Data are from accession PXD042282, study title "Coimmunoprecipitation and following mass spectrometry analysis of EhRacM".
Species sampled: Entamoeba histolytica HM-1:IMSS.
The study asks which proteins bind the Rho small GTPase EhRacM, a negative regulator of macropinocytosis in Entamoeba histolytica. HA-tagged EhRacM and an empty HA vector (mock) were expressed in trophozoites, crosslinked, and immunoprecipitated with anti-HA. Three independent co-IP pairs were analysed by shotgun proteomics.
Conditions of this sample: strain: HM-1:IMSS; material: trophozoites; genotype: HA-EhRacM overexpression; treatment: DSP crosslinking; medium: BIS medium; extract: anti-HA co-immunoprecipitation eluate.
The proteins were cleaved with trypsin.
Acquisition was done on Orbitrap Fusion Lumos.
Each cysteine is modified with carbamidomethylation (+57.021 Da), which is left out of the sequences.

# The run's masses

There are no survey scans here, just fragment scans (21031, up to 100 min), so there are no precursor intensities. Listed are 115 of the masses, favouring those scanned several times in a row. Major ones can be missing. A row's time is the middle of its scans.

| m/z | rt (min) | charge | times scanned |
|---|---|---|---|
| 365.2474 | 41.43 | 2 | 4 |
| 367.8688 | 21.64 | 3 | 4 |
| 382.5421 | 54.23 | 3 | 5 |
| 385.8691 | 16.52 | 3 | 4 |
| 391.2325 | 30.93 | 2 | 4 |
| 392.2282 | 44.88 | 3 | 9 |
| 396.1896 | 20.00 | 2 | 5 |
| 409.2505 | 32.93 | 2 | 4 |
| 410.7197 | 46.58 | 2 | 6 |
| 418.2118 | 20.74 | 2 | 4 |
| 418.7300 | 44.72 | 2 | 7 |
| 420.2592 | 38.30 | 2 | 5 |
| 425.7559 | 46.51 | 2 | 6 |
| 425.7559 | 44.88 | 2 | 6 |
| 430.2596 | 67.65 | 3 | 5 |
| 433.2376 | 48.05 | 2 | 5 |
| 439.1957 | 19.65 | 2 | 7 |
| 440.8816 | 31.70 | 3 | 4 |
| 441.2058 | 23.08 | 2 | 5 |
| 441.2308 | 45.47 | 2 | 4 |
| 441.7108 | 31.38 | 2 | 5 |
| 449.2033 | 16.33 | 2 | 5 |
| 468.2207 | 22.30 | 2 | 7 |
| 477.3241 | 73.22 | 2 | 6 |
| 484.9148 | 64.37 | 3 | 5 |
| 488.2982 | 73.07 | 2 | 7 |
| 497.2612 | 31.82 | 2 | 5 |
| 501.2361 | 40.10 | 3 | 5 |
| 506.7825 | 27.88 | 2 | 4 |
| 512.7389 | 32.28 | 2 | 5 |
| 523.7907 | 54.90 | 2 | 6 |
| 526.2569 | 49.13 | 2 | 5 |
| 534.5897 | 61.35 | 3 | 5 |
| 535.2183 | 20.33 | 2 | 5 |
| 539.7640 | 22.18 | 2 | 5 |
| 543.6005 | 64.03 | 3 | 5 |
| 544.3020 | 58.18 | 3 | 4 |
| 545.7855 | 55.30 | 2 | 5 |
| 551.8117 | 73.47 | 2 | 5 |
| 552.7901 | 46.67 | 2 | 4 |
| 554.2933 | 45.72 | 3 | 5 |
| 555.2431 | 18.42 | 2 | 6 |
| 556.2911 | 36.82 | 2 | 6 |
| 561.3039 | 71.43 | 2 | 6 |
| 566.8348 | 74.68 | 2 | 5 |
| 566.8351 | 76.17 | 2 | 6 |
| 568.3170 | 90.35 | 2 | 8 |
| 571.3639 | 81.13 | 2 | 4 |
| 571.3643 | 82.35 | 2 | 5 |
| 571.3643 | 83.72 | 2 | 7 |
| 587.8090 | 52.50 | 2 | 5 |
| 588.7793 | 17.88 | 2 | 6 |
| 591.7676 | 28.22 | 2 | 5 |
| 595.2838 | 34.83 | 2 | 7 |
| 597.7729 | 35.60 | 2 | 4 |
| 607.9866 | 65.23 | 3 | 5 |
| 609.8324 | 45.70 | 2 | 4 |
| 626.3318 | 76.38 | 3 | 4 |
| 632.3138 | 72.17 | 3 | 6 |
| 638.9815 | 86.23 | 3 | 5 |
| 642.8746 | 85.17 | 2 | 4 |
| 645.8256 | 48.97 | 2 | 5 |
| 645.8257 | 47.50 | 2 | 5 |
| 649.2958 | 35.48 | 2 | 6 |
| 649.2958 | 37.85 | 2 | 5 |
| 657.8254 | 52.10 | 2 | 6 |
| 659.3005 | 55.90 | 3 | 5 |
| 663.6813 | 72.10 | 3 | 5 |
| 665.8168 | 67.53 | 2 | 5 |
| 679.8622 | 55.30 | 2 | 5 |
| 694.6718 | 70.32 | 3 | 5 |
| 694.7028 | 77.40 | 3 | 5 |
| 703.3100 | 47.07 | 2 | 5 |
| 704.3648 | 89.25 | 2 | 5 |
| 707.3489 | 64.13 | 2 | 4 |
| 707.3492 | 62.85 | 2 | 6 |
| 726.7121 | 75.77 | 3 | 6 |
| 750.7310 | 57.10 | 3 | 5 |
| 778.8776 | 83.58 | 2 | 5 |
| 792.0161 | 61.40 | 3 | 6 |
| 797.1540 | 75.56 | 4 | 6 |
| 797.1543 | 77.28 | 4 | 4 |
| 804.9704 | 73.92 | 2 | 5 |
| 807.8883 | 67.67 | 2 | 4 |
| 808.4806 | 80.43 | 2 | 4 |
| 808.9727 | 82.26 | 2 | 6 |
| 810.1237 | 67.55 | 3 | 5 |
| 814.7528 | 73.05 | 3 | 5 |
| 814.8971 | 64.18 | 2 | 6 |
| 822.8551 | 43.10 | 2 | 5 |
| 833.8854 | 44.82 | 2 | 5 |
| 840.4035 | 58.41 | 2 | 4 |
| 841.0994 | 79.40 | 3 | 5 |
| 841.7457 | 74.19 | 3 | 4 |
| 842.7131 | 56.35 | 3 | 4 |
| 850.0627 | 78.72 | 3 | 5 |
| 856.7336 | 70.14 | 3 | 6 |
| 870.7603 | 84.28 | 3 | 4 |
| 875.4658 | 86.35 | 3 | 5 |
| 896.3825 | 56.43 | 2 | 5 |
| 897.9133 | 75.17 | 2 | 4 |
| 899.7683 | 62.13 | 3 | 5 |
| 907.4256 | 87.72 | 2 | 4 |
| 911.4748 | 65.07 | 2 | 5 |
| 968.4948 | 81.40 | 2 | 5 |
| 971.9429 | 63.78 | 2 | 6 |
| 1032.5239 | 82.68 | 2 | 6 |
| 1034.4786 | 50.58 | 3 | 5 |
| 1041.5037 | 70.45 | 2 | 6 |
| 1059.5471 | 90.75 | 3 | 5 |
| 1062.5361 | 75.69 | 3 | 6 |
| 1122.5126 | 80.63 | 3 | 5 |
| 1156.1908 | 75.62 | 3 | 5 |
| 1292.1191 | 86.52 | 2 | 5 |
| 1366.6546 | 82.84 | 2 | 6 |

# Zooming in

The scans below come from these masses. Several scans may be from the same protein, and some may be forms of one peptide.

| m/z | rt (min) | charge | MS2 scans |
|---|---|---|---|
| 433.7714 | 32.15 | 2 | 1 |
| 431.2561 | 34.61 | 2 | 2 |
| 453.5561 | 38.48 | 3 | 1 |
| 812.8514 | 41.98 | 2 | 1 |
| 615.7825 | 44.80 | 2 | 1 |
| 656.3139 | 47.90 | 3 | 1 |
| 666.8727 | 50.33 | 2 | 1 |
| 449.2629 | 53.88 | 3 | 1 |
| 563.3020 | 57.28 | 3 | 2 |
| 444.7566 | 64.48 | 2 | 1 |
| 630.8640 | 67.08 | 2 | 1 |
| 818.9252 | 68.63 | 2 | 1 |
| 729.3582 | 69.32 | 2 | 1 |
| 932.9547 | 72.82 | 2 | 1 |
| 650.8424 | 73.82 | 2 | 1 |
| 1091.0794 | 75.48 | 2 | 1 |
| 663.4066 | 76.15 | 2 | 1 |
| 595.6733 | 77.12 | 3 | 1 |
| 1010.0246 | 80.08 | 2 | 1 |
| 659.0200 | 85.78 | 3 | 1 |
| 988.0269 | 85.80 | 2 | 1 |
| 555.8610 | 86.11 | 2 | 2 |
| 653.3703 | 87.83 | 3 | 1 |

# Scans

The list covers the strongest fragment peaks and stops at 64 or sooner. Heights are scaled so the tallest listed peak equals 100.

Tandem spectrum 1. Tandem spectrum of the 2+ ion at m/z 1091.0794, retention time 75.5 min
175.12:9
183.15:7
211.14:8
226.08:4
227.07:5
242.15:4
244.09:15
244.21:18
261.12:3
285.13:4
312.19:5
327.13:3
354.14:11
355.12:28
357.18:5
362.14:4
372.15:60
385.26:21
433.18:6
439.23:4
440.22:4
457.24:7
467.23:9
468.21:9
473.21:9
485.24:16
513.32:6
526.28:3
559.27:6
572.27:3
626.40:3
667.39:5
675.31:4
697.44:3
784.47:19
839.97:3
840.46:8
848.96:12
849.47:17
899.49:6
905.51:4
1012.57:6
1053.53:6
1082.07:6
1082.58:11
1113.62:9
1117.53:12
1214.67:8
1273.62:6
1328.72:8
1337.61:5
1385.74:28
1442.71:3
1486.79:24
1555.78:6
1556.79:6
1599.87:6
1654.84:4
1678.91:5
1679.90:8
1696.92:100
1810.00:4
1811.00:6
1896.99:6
Call: QDQLPLTGNTTLDSALQPLR, probability 99%
Source protein: Leucine-rich repeat containing protein (EHI_068190, C4LU12)
Peaks accounted for: 1696.92 [y16], 372.15 [b3], 1385.74 [y13], 355.12 [b3-NH3], 1486.79 [y14], 385.26 [y3], 784.47 [y7], 849.47 [y16++ isotope], 485.24 [b4], 244.09 [b2], 848.96 [y16++], 354.14 [b3-H2O], 467.23 [b4-H2O], 1113.62 [y10], 468.21 [b4-NH3], 175.12 [y1], 1679.90 [y16-NH3], 1214.67 [y11], 211.14 [int LP], 1328.72 [y12], 840.46 [y16-NH3++], 183.15 [int LP-CO], 457.24 [a4], 1082.07 [prec-H2O++], 899.49 [y8], 1599.87 [y15], 1012.57 [y9], 513.32 [y4], 1811.00 [y17 isotope], 312.19 [int PLT], 1678.91 [y16-H2O], 227.07 [b2-NH3], 357.18 [int DQL], 1810.00 [y17], 226.08 [b2-H2O], 242.15 [int QL], 905.51 [y17++], 839.97 [y16-H2O++], 626.40 [y5], 697.44 [y6]

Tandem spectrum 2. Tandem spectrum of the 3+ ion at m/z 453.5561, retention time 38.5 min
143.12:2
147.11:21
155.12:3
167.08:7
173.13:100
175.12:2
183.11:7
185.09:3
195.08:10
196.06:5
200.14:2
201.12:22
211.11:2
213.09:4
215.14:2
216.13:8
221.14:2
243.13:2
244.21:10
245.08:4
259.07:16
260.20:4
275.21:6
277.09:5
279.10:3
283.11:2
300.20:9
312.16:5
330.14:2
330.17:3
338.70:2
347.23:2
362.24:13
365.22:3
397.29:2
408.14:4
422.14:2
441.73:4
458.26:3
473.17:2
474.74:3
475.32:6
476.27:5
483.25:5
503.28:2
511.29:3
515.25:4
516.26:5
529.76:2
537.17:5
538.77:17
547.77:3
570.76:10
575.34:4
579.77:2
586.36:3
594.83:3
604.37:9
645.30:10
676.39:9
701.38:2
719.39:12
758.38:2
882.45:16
Call: SIEM[Oxidation]YDEISKK, probability 99%
Source protein: Proteasome regulatory subunit, putative (EHI_182600, C4LV41)
Peaks accounted for: 173.13 [a2], 201.12 [b2], 147.11 [y1], 882.45 [y7], 259.07 [int EM[Oxidation]-H2O], 362.24 [y3], 719.39 [y6], 570.76 [y9-H2O++], 604.37 [y5], 216.13 [int SK], 183.11 [b2-H2O], 275.21 [y2], 475.32 [y4], 312.16 [b3-H2O], 483.25 [y8-CH4SO++], 277.09 [int EM[Oxidation]], 441.73 [y7++], 515.25 [y8++], 245.08 [int DE], 408.14 [int YDE], 586.36 [y5-H2O], 330.17 [b3], 279.10 [int YD], 547.77 [y9-CH4SO++], 458.26 [int EISK], 579.77 [y9++], 215.14 [int IE-CO], 243.13 [int IE], 701.38 [y6-H2O]
Probably mixed in: EVTVESIK, charge 2, m/z 452.75; its peaks: 260.20 [y2], 347.23 [y3], 476.27 [y4], 575.34 [y5], 676.39 [y6]

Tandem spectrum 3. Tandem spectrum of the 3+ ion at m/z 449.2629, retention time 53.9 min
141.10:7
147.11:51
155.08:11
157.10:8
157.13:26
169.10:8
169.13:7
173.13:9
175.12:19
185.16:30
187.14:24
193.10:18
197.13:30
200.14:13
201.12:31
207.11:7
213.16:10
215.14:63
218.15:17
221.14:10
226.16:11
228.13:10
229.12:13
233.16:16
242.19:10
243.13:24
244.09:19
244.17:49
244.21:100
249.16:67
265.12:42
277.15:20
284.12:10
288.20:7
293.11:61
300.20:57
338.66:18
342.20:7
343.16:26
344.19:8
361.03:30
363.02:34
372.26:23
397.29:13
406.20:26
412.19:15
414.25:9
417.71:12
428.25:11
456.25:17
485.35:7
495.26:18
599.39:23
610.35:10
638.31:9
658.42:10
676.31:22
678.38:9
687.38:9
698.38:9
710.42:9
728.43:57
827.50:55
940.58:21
Call: IYEIVENIKPK, probability 99%
Source protein: Leucine-rich repeat containing protein (EHI_068190, C4LU12)
Peaks accounted for: 249.16 [a2], 728.43 [y6], 827.50 [y7], 147.11 [y1], 244.17 [y2], 343.16 [int VEN], 406.20 [b3], 372.26 [y3], 599.39 [y5], 940.58 [y8], 277.15 [b2], 456.25 [int IVEN], 226.16 [y2-H2O], 414.25 [y7++], 710.42 [y6-H2O], 485.35 [y4], 342.20 [int EIV]

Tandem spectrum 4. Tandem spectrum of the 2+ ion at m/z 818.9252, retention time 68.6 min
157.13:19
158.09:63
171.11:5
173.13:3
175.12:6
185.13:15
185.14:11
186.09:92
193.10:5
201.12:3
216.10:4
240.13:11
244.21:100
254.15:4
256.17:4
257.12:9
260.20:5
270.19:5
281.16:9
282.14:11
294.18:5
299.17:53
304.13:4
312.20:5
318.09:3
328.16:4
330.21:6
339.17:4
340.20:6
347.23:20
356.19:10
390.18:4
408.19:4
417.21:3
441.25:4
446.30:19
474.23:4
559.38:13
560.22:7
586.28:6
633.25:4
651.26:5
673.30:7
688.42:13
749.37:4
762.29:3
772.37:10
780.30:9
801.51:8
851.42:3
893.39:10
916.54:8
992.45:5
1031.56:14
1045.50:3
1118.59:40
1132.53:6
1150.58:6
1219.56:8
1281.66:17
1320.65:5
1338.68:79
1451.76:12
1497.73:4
Call: NAIGYSDDIEIVSIK, probability 99%
Source protein: Proteasome regulatory subunit, putative (EHI_182600, C4LV41)
Peaks accounted for: 186.09 [b2], 1338.68 [y12], 158.09 [a2], 299.17 [b3], 1118.59 [y10], 347.23 [y3], 446.30 [y4], 157.13 [int AI-CO], 1281.66 [y11], 185.13 [int AI], 1031.56 [y9], 559.38 [y5], 688.42 [y6], 1451.76 [y13], 282.14 [b3-NH3], 356.19 [b4], 281.16 [b3-H2O], 801.51 [y7], 916.54 [y8], 260.20 [y2], 171.11 [int IG], 339.17 [b4-NH3], 201.12 [int SI], 173.13 [int SI-CO], 318.09 [int SDD]
Probably mixed in: FGNTSSSSVWYEFK, charge 2, m/z 819.88; its peaks: 294.18 [y2], 772.37 [y5], 1045.50 [y8], 1132.53 [y9], 1219.56 [y10]

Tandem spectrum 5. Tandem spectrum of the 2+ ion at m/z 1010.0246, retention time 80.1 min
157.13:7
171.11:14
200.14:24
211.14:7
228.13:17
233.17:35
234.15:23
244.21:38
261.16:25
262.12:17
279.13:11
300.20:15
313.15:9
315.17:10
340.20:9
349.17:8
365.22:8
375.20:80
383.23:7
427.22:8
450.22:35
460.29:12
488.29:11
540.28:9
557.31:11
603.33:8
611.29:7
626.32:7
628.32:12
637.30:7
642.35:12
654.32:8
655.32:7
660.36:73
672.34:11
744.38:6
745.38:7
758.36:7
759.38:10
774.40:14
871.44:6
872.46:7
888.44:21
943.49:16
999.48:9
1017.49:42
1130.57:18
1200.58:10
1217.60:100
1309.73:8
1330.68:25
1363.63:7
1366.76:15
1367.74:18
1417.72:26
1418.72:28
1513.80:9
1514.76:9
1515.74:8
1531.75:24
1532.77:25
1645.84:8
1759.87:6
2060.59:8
Call: LFNLNSISIENNPITDSK, probability 99%
Source protein: Leucine-rich repeat containing protein (EHI_068190, C4LU12)
Peaks accounted for: 1217.60 [y11], 375.20 [b3], 660.36 [y6], 1017.49 [y9], 450.22 [y4], 233.17 [a2], 1418.72 [y13 isotope], 1417.72 [y13], 1330.68 [y12], 1532.77 [y14 isotope], 261.16 [b2], 1531.75 [y14], 200.14 [int NL-CO], 234.15 [y2], 888.44 [y8], 1130.57 [y10], 228.13 [int NL], 262.12 [int FN], 774.40 [y7], 460.29 [a4], 642.35 [y6-H2O], 672.34 [b6-NH3], 488.29 [b4], 315.17 [int LNS], 1200.58 [y11-NH3], 999.48 [y9-H2O], 349.17 [y3], 427.22 [int PITD], 211.14 [int PI], 871.44 [y16-NH3++]

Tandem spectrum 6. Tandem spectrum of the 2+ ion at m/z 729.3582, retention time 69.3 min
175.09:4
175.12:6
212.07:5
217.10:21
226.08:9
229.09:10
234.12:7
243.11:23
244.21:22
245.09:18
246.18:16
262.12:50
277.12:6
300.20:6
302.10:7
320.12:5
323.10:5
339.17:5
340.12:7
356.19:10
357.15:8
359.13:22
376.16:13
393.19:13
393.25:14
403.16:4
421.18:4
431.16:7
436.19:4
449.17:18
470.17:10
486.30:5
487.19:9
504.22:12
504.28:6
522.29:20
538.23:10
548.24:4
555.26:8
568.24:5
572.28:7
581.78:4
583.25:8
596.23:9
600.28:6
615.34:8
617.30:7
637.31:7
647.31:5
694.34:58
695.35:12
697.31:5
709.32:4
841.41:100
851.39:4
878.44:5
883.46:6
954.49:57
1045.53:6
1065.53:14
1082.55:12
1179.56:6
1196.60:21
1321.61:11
Call: FNNQLFGDEFVK, probability 99%
Source protein: Proteasome regulatory subunit, putative (EHI_182600, C4LV41)
Peaks accounted for: 841.41 [y7], 694.34 [y6], 954.49 [y8], 262.12 [b2], 243.11 [int NQ], 359.13 [b3-NH3], 1196.60 [y10], 522.29 [y4], 245.09 [b2-NH3], 449.17 [int FGDE], 246.18 [y2], 1065.53 [y9-NH3], 393.25 [y3], 376.16 [b3], 504.22 [b4], 1082.55 [y9], 356.19 [int NQL], 229.09 [int NN], 487.19 [b4-NH3], 357.15 [int NNQ], 637.31 [y5], 234.12 [a2], 617.30 [b5], 302.10 [int GDE], 504.28 [y4-H2O], 600.28 [b5-NH3], 277.12 [int EF], 1179.56 [y10-NH3], 320.12 [int FGD], 647.31 [y11-NH3++]

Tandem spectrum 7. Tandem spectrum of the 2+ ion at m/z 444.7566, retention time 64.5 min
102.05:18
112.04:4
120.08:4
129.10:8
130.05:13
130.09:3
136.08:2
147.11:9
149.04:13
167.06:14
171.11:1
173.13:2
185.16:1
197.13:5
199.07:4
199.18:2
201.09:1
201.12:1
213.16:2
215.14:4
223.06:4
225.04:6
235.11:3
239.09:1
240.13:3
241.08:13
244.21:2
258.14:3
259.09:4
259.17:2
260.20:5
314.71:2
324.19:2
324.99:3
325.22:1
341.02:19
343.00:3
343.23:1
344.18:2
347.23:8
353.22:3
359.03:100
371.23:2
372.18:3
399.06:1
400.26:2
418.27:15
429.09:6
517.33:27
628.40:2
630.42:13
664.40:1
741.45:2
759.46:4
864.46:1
Call: [Acetyl]-SEIVASIK, probability 99%
Source protein: Proteasome regulatory subunit, putative (EHI_182600, C4LV41)
Peaks accounted for: 517.33 [y5], 102.05 [a1], 418.27 [y4], 241.08 [b2-H2O], 130.05 [b1], 630.42 [y6], 147.11 [y1], 129.10 [y1-H2O], 347.23 [y3], 260.20 [y2], 259.09 [b2], 759.46 [y7], 130.09 [y1-NH3], 258.14 [int VAS], 372.18 [b3], 240.13 [int VAS-H2O], 344.18 [a3], 371.23 [y7-H2O++], 259.17 [y5++], 400.26 [y4-H2O], 741.45 [y7-H2O], 201.12 [y4-NH3++]

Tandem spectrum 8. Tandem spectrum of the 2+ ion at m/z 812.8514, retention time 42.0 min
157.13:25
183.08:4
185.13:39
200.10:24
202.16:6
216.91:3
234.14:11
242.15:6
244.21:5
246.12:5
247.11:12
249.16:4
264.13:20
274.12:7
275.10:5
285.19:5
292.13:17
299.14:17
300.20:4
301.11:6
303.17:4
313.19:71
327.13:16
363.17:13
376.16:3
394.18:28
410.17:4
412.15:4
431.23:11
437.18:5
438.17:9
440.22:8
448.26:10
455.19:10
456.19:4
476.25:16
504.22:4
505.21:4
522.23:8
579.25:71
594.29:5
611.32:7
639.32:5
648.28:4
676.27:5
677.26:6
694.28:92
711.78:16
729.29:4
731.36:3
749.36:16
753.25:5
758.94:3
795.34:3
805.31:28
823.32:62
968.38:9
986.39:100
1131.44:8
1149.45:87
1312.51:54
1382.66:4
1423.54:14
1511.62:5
Call: LAQYYYEN[Deamidated]GQCSK, probability 99%
Source protein: Proteasome regulatory subunit, putative (EHI_182600, C4LV41)
Peaks accounted for: 986.39 [y8], 694.28 [y6], 1149.45 [y9], 579.25 [y5], 313.19 [b3], 823.32 [y7], 1312.51 [y10], 185.13 [b2], 394.18 [y3], 805.31 [y7-H2O], 157.13 [a2], 200.10 [int AQ], 264.13 [int QY-CO], 292.13 [int QY], 299.14 [int YY-CO], 476.25 [b4], 711.78 [y11-H2O++], 327.13 [int YY], 1423.54 [y11-NH3], 363.17 [int AQY], 234.14 [y2], 455.19 [int QYY], 448.26 [a4], 968.38 [y8-H2O], 1131.44 [y9-H2O], 522.23 [y4], 611.32 [a5], 301.11 [int N[Deamidated]GQ], 677.26 [y6-NH3], 676.27 [y6-H2O], 639.32 [b5], 1511.62 [y12], 285.19 [a3], 504.22 [y4-H2O], 505.21 [y4-NH3], 376.16 [y3-H2O]

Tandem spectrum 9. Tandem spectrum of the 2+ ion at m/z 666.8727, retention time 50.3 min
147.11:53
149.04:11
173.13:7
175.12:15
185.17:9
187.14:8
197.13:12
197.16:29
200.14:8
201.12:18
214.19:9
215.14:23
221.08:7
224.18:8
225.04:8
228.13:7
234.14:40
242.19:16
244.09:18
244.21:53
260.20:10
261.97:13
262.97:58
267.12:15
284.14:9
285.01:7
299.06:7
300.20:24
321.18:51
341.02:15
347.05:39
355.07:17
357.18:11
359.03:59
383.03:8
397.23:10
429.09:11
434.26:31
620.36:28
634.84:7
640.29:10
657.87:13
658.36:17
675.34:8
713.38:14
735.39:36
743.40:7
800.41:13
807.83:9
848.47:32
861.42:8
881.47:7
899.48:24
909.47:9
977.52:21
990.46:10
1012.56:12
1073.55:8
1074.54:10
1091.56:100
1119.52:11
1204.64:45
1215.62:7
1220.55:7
Call: KINEIDSVLSSK, probability 99%
Source protein: Proteasome regulatory subunit, putative (EHI_182600, C4LV41)
Peaks accounted for: 1091.56 [y10], 147.11 [y1], 321.18 [y3], 1204.64 [y11], 234.14 [y2], 735.39 [y7], 848.47 [y8], 434.26 [y4], 620.36 [y6], 899.48 [b8], 977.52 [y9], 201.12 [int LS], 244.09 [int NE], 658.36 [prec-NH3++], 242.19 [b2], 713.38 [b6], 800.41 [b7], 657.87 [prec-H2O++], 1012.56 [b9], 357.18 [int INE], 1074.54 [y10-H2O isotope], 214.19 [a2], 224.18 [b2-H2O], 200.14 [int IN-CO], 1073.55 [y10-H2O], 173.13 [int LS-CO], 228.13 [int IN], 881.47 [b8-H2O]

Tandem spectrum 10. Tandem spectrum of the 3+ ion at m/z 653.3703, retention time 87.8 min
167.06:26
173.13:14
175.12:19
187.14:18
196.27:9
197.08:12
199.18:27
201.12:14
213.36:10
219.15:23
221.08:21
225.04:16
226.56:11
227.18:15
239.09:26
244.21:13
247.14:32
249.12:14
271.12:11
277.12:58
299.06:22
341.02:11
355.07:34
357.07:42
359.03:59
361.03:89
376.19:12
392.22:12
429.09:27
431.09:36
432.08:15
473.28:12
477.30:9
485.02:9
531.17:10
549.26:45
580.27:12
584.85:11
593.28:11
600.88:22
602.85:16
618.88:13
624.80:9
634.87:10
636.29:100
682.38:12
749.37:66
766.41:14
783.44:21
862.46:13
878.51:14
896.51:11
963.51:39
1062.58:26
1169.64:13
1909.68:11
Call: IINNLNTIVTLLSGESTR, probability 99%
Source protein: Leucine-rich repeat containing protein (EHI_068190, C4LU12)
Peaks accounted for: 636.29 [y6], 749.37 [y7], 549.26 [y5], 963.51 [y9], 199.18 [a2], 1062.58 [y10], 783.44 [b7], 175.12 [y1], 227.18 [b2], 766.41 [b7-NH3], 878.51 [b8-H2O], 862.46 [y8], 682.38 [b6], 896.51 [b8]

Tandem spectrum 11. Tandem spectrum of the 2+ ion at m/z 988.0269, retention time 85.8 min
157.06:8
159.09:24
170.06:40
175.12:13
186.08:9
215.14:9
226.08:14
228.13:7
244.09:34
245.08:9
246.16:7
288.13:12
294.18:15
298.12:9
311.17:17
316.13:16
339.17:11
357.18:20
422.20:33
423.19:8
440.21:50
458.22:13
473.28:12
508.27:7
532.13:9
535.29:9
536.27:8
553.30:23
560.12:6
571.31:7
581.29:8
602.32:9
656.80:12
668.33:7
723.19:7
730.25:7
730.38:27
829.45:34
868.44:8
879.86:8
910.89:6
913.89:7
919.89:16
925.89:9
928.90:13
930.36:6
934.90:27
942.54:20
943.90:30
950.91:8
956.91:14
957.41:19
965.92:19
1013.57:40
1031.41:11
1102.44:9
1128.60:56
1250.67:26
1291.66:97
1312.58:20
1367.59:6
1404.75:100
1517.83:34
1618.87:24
Call: ENLTILYDALVQENIAR, probability 99%
Source protein: Proteasome regulatory subunit, putative (EHI_182600, C4LV41)
Peaks accounted for: 1404.75 [y12], 1291.66 [y11], 1128.60 [y10], 440.21 [b4-H2O], 1013.57 [y9], 244.09 [b2], 1517.83 [y13], 829.45 [y7], 730.38 [y6], 1618.87 [y14], 553.30 [b5-H2O], 357.18 [b3], 942.54 [y8], 226.08 [b2-H2O], 175.12 [y1], 458.22 [b4], 473.28 [y4], 339.17 [b3-H2O], 602.32 [y5], 215.14 [int LT], 571.31 [b5], 228.13 [int NL], 246.16 [y2]

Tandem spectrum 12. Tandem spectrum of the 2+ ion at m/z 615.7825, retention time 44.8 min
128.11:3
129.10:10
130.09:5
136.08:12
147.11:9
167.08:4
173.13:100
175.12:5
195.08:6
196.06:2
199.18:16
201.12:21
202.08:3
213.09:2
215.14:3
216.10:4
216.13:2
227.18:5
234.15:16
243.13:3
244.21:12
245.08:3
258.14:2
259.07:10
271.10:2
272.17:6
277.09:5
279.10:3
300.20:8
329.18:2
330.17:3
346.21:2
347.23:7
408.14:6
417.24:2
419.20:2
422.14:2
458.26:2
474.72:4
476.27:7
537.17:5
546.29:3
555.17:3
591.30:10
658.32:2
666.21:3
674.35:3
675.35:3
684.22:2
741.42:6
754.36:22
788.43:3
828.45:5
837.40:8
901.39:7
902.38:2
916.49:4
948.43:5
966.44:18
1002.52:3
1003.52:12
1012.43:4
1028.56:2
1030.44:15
Relative to scan 2, this peptide measures about 128.10 Da lighter. Shared peaks include that scan's b2, b3 and y1. Shifted by that mass: scan 2's y3 to 234.15 (y2 here), y4 to 347.23 (y3 here), y5 to 476.27 (y4 here), y6 to 591.30 (y5 here), y7 to 754.36 (y6 here).
Call: SIEM[Oxidation]YDEISK, probability 99%
Source protein: Proteasome regulatory subunit, putative (EHI_182600, C4LV41)
Peaks accounted for: 173.13 [a2], 754.36 [y6], 201.12 [b2], 966.44 [y8-CH4SO], 234.15 [y2], 1030.44 [y8], 136.08 [immonium Y], 129.10 [y1-H2O], 259.07 [int EM[Oxidation]-H2O], 591.30 [y5], 147.11 [y1], 837.40 [y7-CH4SO], 901.39 [y7], 476.27 [y4], 347.23 [y3], 408.14 [int YDE], 130.09 [y1-NH3], 277.09 [int EM[Oxidation]], 1012.43 [y8-H2O], 330.17 [b3], 555.17 [int EM[Oxidation]YD], 245.08 [int DE], 215.14 [int IE-CO], 243.13 [int IE], 279.10 [int YD], 216.13 [y2-H2O], 458.26 [y4-H2O]
Probably mixed in: LITNIQEAAQK, charge 2, m/z 614.85; its peaks: 227.18 [b2], 346.21 [y3], 417.24 [y4], 546.29 [y5], 674.35 [y6], 1002.52 [y9]

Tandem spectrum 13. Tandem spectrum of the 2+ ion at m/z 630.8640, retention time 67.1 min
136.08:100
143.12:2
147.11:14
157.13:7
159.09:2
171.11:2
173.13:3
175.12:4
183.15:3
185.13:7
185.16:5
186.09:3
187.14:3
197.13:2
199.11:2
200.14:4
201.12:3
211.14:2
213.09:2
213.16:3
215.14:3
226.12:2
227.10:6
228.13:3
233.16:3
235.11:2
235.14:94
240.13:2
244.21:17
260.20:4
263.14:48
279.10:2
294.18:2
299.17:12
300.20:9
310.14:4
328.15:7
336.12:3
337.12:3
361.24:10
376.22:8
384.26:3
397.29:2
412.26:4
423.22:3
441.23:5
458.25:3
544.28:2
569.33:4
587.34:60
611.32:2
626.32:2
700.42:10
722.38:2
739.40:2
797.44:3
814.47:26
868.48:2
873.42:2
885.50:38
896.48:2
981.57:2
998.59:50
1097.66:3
Call: YVLANLPETLK, probability 99%
Source protein: Leucine-rich repeat containing protein (EHI_068190, C4LU12)
Peaks accounted for: 136.08 [immonium Y], 235.14 [a2], 587.34 [y5], 998.59 [y9], 263.14 [b2], 885.50 [y8], 814.47 [y7], 147.11 [y1], 299.17 [int LAN], 700.42 [y6], 361.24 [y3], 376.22 [b3], 157.13 [int LA-CO], 328.15 [int PET], 185.13 [int LA], 227.10 [int PE], 441.23 [int LPET], 185.16 [int VL-CO], 569.33 [y5-H2O], 260.20 [y2], 200.14 [int NL-CO], 310.14 [int PET-H2O], 412.26 [int LANL], 228.13 [int NL], 186.09 [int AN], 213.16 [int VL], 215.14 [int TL], 183.15 [int LP-CO], 797.44 [y7-NH3], 1097.66 [y10], 187.14 [int TL-CO], 868.48 [y8-NH3], 197.13 [int TL-H2O], 981.57 [y9-NH3], 199.11 [int PE-CO], 544.28 [b5-NH3], 211.14 [int LP]

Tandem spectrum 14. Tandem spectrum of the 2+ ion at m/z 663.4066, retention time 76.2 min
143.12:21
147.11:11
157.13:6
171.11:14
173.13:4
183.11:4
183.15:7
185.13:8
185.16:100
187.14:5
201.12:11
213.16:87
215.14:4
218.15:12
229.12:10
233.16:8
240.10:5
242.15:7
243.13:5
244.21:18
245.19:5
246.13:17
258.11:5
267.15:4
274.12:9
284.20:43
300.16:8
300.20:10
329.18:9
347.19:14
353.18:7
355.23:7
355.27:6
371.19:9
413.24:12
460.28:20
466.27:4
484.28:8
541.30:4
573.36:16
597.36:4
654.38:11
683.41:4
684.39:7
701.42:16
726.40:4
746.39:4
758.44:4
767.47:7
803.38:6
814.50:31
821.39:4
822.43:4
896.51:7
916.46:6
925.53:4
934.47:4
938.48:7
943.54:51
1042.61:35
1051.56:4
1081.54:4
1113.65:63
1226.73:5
Call: VLAVELQLLEAK, probability 99%
Source protein: Proteasome regulatory subunit, putative (EHI_182600, C4LV41)
Peaks accounted for: 185.16 [a2], 213.16 [b2], 1113.65 [y10], 943.54 [y8], 284.20 [b3], 1042.61 [y9], 814.50 [y7], 143.12 [int AV-CO], 460.28 [y4], 701.42 [y6], 573.36 [y5], 171.11 [int AV], 347.19 [y3], 218.15 [y2], 413.24 [int LAVE], 147.11 [y1], 201.12 [y2-NH3], 229.12 [int VE], 329.18 [y3-H2O], 484.28 [int ELQL], 300.16 [int AVE], 185.13 [int LA], 242.15 [int LQ], 355.23 [int LQL], 684.39 [y6-NH3], 157.13 [int LA-CO], 1226.73 [y11], 243.13 [int EL], 925.53 [y8-H2O], 215.14 [int EL-CO], 683.41 [y6-H2O]
Probably mixed in: EQLAQHNIFLL, charge 2, m/z 663.37; its peaks: 245.19 [y2], 258.11 [b2], 371.19 [b3], 821.39 [b7], 934.47 [b8], 1081.54 [b9]

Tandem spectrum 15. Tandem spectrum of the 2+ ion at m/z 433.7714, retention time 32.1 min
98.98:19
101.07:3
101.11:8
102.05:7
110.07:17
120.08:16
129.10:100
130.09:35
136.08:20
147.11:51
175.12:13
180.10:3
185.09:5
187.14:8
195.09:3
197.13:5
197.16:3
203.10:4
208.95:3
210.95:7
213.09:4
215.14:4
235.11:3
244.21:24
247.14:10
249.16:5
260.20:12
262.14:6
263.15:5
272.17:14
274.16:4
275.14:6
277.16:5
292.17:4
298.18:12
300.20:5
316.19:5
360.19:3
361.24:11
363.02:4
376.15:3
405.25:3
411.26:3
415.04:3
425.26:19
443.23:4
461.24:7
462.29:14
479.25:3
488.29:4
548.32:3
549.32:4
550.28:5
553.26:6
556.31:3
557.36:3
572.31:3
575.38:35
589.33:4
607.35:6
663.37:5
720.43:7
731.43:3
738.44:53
Call: KYLTTLK, probability 99%
Source protein: Peroxiredoxin (EHI_123390, B1N5A8)
Peaks accounted for: 129.10 [y1-H2O], 738.44 [y6], 147.11 [y1], 130.09 [y1-NH3], 575.38 [y5], 136.08 [immonium Y], 425.26 [prec-NH3++], 462.29 [y4], 260.20 [y2], 298.18 [int LTT-H2O], 361.24 [y3], 187.14 [int LT-CO], 101.11 [a1], 720.43 [b6], 607.35 [b5], 275.14 [b2-NH3], 249.16 [int YL-CO], 277.16 [int YL], 185.09 [int TT-H2O], 197.13 [int LT-H2O], 316.19 [int LTT], 292.17 [b2], 589.33 [b5-H2O], 215.14 [int LT], 203.10 [int TT], 488.29 [b4-H2O], 274.16 [b2-H2O], 479.25 [int YLTT], 557.36 [y5-H2O], 405.25 [b3]

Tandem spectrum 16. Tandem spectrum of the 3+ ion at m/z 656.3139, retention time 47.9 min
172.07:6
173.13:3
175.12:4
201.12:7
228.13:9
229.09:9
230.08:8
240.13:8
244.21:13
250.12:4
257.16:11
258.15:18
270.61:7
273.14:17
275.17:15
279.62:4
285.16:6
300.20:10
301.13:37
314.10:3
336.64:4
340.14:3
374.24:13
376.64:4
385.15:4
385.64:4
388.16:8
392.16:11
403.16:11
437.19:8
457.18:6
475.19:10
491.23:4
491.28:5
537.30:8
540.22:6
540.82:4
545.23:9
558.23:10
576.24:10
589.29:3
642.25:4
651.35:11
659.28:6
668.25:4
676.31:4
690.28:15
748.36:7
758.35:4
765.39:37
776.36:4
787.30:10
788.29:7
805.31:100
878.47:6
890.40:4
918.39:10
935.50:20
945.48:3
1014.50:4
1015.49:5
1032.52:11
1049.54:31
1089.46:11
Call: HYSSTNDINGLNNYVQK, probability 99%
Source protein: Proteasome regulatory subunit, putative (EHI_182600, C4LV41)
Peaks accounted for: 805.31 [b7], 765.39 [y6], 301.13 [b2], 1049.54 [y9], 935.50 [y8], 258.15 [y2-NH3], 273.14 [a2], 275.17 [y2], 690.28 [b6], 374.24 [y3], 257.16 [y2-H2O], 1032.52 [y9-NH3], 392.16 [int NNY], 403.16 [b7++], 651.35 [y5], 1089.46 [b10], 918.39 [b8], 475.19 [b4], 558.23 [b5-H2O], 576.24 [b5], 787.30 [b7-H2O], 545.23 [b10++], 229.09 [b4-H2O++], 228.13 [int IN], 537.30 [y4], 388.16 [b3], 230.08 [int ND], 748.36 [y6-NH3], 788.29 [b7-NH3], 172.07 [int NG], 457.18 [b4-H2O], 285.16 [int ING], 878.47 [y7], 336.64 [b6-H2O++], 890.40 [a8], 279.62 [b5-H2O++]

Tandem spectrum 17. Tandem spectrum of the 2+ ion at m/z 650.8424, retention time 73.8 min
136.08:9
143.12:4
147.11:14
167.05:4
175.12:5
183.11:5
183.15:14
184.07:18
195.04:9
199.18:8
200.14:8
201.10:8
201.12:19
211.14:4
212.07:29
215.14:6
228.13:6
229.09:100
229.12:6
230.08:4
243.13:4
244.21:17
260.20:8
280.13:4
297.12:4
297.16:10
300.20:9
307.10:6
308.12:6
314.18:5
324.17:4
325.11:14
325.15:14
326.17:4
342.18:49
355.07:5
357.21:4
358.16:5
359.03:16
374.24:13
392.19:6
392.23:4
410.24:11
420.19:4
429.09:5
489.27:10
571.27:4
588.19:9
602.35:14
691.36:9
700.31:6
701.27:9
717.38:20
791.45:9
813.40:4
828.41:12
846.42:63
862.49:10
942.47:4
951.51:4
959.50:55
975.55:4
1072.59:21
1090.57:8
Call: NNLIEDLDNLK, probability 99%
Source protein: Leucine-rich repeat containing protein (EHI_068190, C4LU12)
Peaks accounted for: 229.09 [b2], 846.42 [y7], 959.50 [y8], 342.18 [b3], 212.07 [b2-NH3], 1072.59 [y9], 717.38 [y6], 201.12 [int DL-CO], 325.15 [b3-NH3], 602.35 [y5], 147.11 [y1], 374.24 [y3], 828.41 [y7-H2O], 489.27 [y4], 200.14 [int NL-CO], 201.10 [a2], 260.20 [y2], 228.13 [int NL], 229.12 [int DL], 215.14 [int IE-CO], 358.16 [int IED], 314.18 [a3], 243.13 [int IE], 357.21 [y3-NH3], 230.08 [int DN], 324.17 [b3-H2O], 942.47 [y8-NH3]

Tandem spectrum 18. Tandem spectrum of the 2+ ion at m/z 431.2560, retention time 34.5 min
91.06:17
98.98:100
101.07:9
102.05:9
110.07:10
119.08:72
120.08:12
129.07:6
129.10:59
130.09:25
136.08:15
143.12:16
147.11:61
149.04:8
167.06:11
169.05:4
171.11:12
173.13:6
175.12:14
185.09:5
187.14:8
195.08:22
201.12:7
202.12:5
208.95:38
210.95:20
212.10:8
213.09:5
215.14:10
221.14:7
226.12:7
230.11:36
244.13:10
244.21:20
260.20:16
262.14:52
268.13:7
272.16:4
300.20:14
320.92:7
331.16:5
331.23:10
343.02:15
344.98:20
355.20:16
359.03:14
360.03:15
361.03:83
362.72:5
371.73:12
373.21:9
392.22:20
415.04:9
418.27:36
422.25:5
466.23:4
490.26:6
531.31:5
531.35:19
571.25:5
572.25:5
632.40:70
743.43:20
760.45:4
Call: TQTISALK, probability 99%
Source protein: Proteasome regulatory subunit, putative (EHI_182600, C4LV41)
Peaks accounted for: 632.40 [y6], 147.11 [y1], 129.10 [y1-H2O], 230.11 [b2], 418.27 [y4], 130.09 [y1-NH3], 743.43 [y7-NH3], 531.35 [y5], 260.20 [y2], 371.73 [y7-H2O++], 331.23 [y3], 101.07 [immonium Q], 373.21 [int TISA], 212.10 [b2-H2O], 201.12 [y4-NH3++], 213.09 [b2-NH3], 331.16 [b3], 202.12 [a2], 422.25 [prec-H2O++], 760.45 [y7], 272.16 [int ISA]

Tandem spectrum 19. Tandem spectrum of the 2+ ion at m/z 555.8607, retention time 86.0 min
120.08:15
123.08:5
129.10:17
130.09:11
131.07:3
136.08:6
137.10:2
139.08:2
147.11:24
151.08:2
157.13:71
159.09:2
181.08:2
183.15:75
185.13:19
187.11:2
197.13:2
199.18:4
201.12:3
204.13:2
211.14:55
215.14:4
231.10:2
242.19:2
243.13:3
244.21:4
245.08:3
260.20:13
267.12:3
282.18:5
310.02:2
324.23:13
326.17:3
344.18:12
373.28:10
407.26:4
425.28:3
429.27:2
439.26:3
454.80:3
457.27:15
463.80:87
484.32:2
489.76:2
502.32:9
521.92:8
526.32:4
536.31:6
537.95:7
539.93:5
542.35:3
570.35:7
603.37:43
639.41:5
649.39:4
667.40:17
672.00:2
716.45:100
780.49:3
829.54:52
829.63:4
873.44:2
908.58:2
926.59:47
Call: ALPLITELLK, probability 99%
Source protein: Proteasome regulatory subunit, putative (EHI_182600, C4LV41)
Peaks accounted for: 716.45 [y6], 463.80 [y8++], 183.15 [int LP-CO], 157.13 [a2], 211.14 [int LP], 829.54 [y7], 926.59 [y8], 603.37 [y5], 147.11 [y1], 185.13 [b2], 667.40 [int PLITEL], 129.10 [y1-H2O], 457.27 [int LITE], 324.23 [int LPL], 260.20 [y2], 344.18 [int ITE], 130.09 [y1-NH3], 373.28 [y3], 502.32 [y4], 282.18 [b3], 215.14 [int IT], 326.17 [int ITE-H2O], 243.13 [int EL], 425.28 [int PLIT], 454.80 [y8-H2O++], 242.19 [y2-H2O], 908.58 [y8-H2O], 231.10 [int TE], 197.13 [int IT-H2O]

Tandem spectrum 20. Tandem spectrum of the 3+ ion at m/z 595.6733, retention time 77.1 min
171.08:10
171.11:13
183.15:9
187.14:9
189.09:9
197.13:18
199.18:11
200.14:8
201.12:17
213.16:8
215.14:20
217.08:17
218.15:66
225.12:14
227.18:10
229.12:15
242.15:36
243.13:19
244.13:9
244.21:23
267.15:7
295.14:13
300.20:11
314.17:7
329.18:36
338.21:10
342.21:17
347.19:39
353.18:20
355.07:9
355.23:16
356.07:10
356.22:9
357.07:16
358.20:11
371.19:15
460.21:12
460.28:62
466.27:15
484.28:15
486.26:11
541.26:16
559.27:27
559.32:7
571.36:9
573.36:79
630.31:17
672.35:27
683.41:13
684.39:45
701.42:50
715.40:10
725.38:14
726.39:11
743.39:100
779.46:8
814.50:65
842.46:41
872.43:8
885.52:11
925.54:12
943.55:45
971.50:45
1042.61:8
Relative to scan 14, the neutral mass is about 459.20 Da heavier. Recurring here: scan 14's y2, y3, y4, y5, y6, y7, y8 and y9. Moved by the same mass: that scan's b2 to 672.35 (b6 here), b3 to 743.39 (b7 here).
Call: TDDKVLAVELQLLEAK, probability 99%
Source protein: Proteasome regulatory subunit, putative (EHI_182600, C4LV41)
Peaks accounted for: 743.39 [b7], 573.36 [y5], 218.15 [y2], 814.50 [y7], 460.28 [y4], 701.42 [y6], 971.50 [b9], 943.55 [y8], 684.39 [y6-NH3], 842.46 [b8], 347.19 [y3], 242.15 [int LQ], 329.18 [y3-H2O], 672.35 [b6], 559.27 [b5], 353.18 [int ELQ-H2O], 215.14 [int EL-CO], 243.13 [int EL], 217.08 [b2], 201.12 [y2-NH3], 342.21 [y6-H2O++], 541.26 [b5-H2O], 355.23 [int LQL], 229.12 [int VE], 371.19 [int ELQ], 484.28 [int ELQL], 225.12 [int EL-H2O], 725.38 [b7-H2O], 171.11 [int AV], 683.41 [y6-H2O], 460.21 [b4], 925.54 [y8-H2O], 199.18 [int LL-CO], 486.26 [b9++], 715.40 [a7], 227.18 [int LL], 338.21 [int LLE-H2O], 189.09 [a2], 356.22 [int LLE], 244.13 [int DK], 1042.61 [y9], 200.14 [y2-H2O], 213.16 [int VL], 314.17 [int LEA]

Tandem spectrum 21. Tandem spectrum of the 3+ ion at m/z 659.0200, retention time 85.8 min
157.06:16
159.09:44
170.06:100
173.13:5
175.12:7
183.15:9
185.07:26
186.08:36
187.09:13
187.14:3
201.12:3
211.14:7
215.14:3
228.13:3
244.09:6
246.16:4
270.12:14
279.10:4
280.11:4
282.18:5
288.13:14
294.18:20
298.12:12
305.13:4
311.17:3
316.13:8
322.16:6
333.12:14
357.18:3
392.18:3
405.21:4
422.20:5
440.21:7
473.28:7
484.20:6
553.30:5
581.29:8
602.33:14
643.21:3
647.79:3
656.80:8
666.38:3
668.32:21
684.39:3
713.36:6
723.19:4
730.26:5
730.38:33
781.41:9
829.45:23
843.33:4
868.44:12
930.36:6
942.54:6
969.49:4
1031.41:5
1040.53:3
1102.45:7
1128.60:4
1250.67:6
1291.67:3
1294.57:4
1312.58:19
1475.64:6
The same neutral mass as scan 11, in a different charge state and at about the same time. The peaks in common include scan 11's y2, y4, y5, y6, y7, y8, y10 and y11.
Call: ENLTILYDALVQENIAR, probability 99%
Source protein: Proteasome regulatory subunit, putative (EHI_182600, C4LV41)
Peaks accounted for: 730.38 [y6], 829.45 [y7], 602.33 [y5], 440.21 [b4-H2O], 175.12 [y1], 473.28 [y4], 942.54 [y8], 244.09 [b2], 713.36 [y6-NH3], 553.30 [b5-H2O], 1128.60 [y10], 246.16 [y2], 1291.67 [y11], 392.18 [int LYD], 357.18 [b3], 684.39 [b6], 666.38 [b6-H2O]

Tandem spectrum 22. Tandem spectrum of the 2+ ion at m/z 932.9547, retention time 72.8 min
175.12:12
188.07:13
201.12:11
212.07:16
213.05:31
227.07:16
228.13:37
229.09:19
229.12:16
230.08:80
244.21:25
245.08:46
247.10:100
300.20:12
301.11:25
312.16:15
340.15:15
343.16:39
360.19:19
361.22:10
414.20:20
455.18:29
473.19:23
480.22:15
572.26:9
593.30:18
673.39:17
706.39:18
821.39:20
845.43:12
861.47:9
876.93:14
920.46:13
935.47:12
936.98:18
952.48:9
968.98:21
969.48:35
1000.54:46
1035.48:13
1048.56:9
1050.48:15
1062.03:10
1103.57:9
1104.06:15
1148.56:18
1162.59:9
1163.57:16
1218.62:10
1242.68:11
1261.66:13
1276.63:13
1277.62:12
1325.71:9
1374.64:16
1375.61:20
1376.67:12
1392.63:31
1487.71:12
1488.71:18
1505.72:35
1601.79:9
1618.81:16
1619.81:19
Call: EDIDVNNIHLNDLINN, probability 99%
Source protein: Leucine-rich repeat containing protein (EHI_068190, C4LU12)
Peaks accounted for: 247.10 [y2], 230.08 [y2-NH3], 245.08 [b2], 343.16 [y3-NH3], 228.13 [int NI], 1505.72 [b13], 1392.63 [b12], 455.18 [b4-H2O], 473.19 [b4], 1375.61 [b12-NH3], 229.09 [y2-H2O], 1619.81 [b14 isotope], 360.19 [y3], 1488.71 [b13-NH3], 1374.64 [b12-H2O], 1163.57 [b10], 1618.81 [b14], 227.07 [b2-H2O], 229.12 [int DI], 480.22 [int HLND], 1050.48 [b9], 340.15 [b3-H2O], 1276.63 [y11-NH3], 1277.62 [b11], 935.47 [y8-NH3], 1487.71 [b13-H2O], 201.12 [int DI-CO], 572.26 [b5], 1601.79 [b14-NH3], 952.48 [y8], 1162.59 [y10-NH3]

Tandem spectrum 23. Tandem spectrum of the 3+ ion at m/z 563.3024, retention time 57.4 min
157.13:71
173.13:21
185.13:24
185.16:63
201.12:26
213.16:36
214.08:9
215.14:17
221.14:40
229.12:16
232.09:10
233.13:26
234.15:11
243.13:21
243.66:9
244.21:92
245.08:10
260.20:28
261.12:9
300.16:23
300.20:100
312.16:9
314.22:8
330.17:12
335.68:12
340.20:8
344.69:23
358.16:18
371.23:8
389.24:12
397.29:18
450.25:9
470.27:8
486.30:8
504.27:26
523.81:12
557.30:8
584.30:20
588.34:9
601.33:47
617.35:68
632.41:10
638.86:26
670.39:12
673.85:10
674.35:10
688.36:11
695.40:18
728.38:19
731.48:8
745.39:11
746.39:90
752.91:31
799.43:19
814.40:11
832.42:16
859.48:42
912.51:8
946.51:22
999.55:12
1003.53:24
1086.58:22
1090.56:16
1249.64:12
Call: VLEPYSSIELSHVSK, probability 99%
Source protein: Proteasome regulatory subunit, putative (EHI_182600, C4LV41)
Peaks accounted for: 185.16 [a2], 213.16 [b2], 1086.58 [y10], 584.30 [b5-H2O], 799.43 [y7], 1249.64 [y11], 670.39 [y6], 999.55 [y9], 234.15 [y2], 674.35 [y12++ isotope], 673.85 [y12++], 557.30 [y5], 912.51 [y8], 470.27 [y4]

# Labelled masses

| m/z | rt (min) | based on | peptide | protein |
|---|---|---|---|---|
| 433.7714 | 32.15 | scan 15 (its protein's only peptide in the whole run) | KYLTTLK | Peroxiredoxin (B1N5A8) (rests on one peptide) |
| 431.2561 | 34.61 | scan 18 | TQTISALK | Proteasome regulatory subunit, putative (C4LV41) |
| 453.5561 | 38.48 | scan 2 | SIEM[Oxidation]YDEISKK | Proteasome regulatory subunit, putative (C4LV41) |
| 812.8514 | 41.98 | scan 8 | LAQYYYEN[Deamidated]GQCSK | Proteasome regulatory subunit, putative (C4LV41) |
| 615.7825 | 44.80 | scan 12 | SIEM[Oxidation]YDEISK | Proteasome regulatory subunit, putative (C4LV41) |
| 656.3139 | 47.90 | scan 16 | HYSSTNDINGLNNYVQK | Proteasome regulatory subunit, putative (C4LV41) |
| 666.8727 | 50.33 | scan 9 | KINEIDSVLSSK | Proteasome regulatory subunit, putative (C4LV41) |
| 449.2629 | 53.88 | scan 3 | IYEIVENIKPK | Leucine-rich repeat containing protein (C4LU12) |
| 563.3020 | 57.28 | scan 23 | VLEPYSSIELSHVSK | Proteasome regulatory subunit, putative (C4LV41) |
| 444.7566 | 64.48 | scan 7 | [Acetyl]-SEIVASIK | Proteasome regulatory subunit, putative (C4LV41) |
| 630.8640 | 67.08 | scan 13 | YVLANLPETLK | Leucine-rich repeat containing protein (C4LU12) |
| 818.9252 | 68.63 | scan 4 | NAIGYSDDIEIVSIK | Proteasome regulatory subunit, putative (C4LV41) |
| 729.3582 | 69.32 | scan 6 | FNNQLFGDEFVK | Proteasome regulatory subunit, putative (C4LV41) |
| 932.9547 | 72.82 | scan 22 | EDIDVNNIHLNDLINN | Leucine-rich repeat containing protein (C4LU12) |
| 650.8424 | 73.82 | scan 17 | NNLIEDLDNLK | Leucine-rich repeat containing protein (C4LU12) |
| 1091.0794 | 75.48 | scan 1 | QDQLPLTGNTTLDSALQPLR | Leucine-rich repeat containing protein (C4LU12) |
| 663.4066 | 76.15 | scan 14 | VLAVELQLLEAK | Proteasome regulatory subunit, putative (C4LV41) |
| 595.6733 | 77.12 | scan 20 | TDDKVLAVELQLLEAK | Proteasome regulatory subunit, putative (C4LV41) |
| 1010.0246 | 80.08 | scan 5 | LFNLNSISIENNPITDSK | Leucine-rich repeat containing protein (C4LU12) |
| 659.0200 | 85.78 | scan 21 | ENLTILYDALVQENIAR | Proteasome regulatory subunit, putative (C4LV41) |
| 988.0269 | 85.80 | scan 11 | ENLTILYDALVQENIAR | Proteasome regulatory subunit, putative (C4LV41) |
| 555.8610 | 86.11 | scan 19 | ALPLITELLK | Proteasome regulatory subunit, putative (C4LV41) |
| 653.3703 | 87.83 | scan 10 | IINNLNTIVTLLSGESTR | Leucine-rich repeat containing protein (C4LU12) |

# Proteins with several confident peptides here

- Scans 1, 3, 5, 10, 13, 17 and 22: 7 peptides of Leucine-rich repeat containing protein (EHI_068190, C4LU12). These scans cover residues 37-56, 69-86, 134-144, 267-277, 283-300 and 388-414 of its 414 residues.
- Scans 2, 4, 6, 7, 8, 9, 11, 12, 14, 16, 18, 19, 20, 21 and 23: 14 peptides of Proteasome regulatory subunit, putative (EHI_182600, C4LV41). These scans cover residues 2-26, 86-108, 113-128, 198-205, 216-242 and 252-306 of its 385 residues.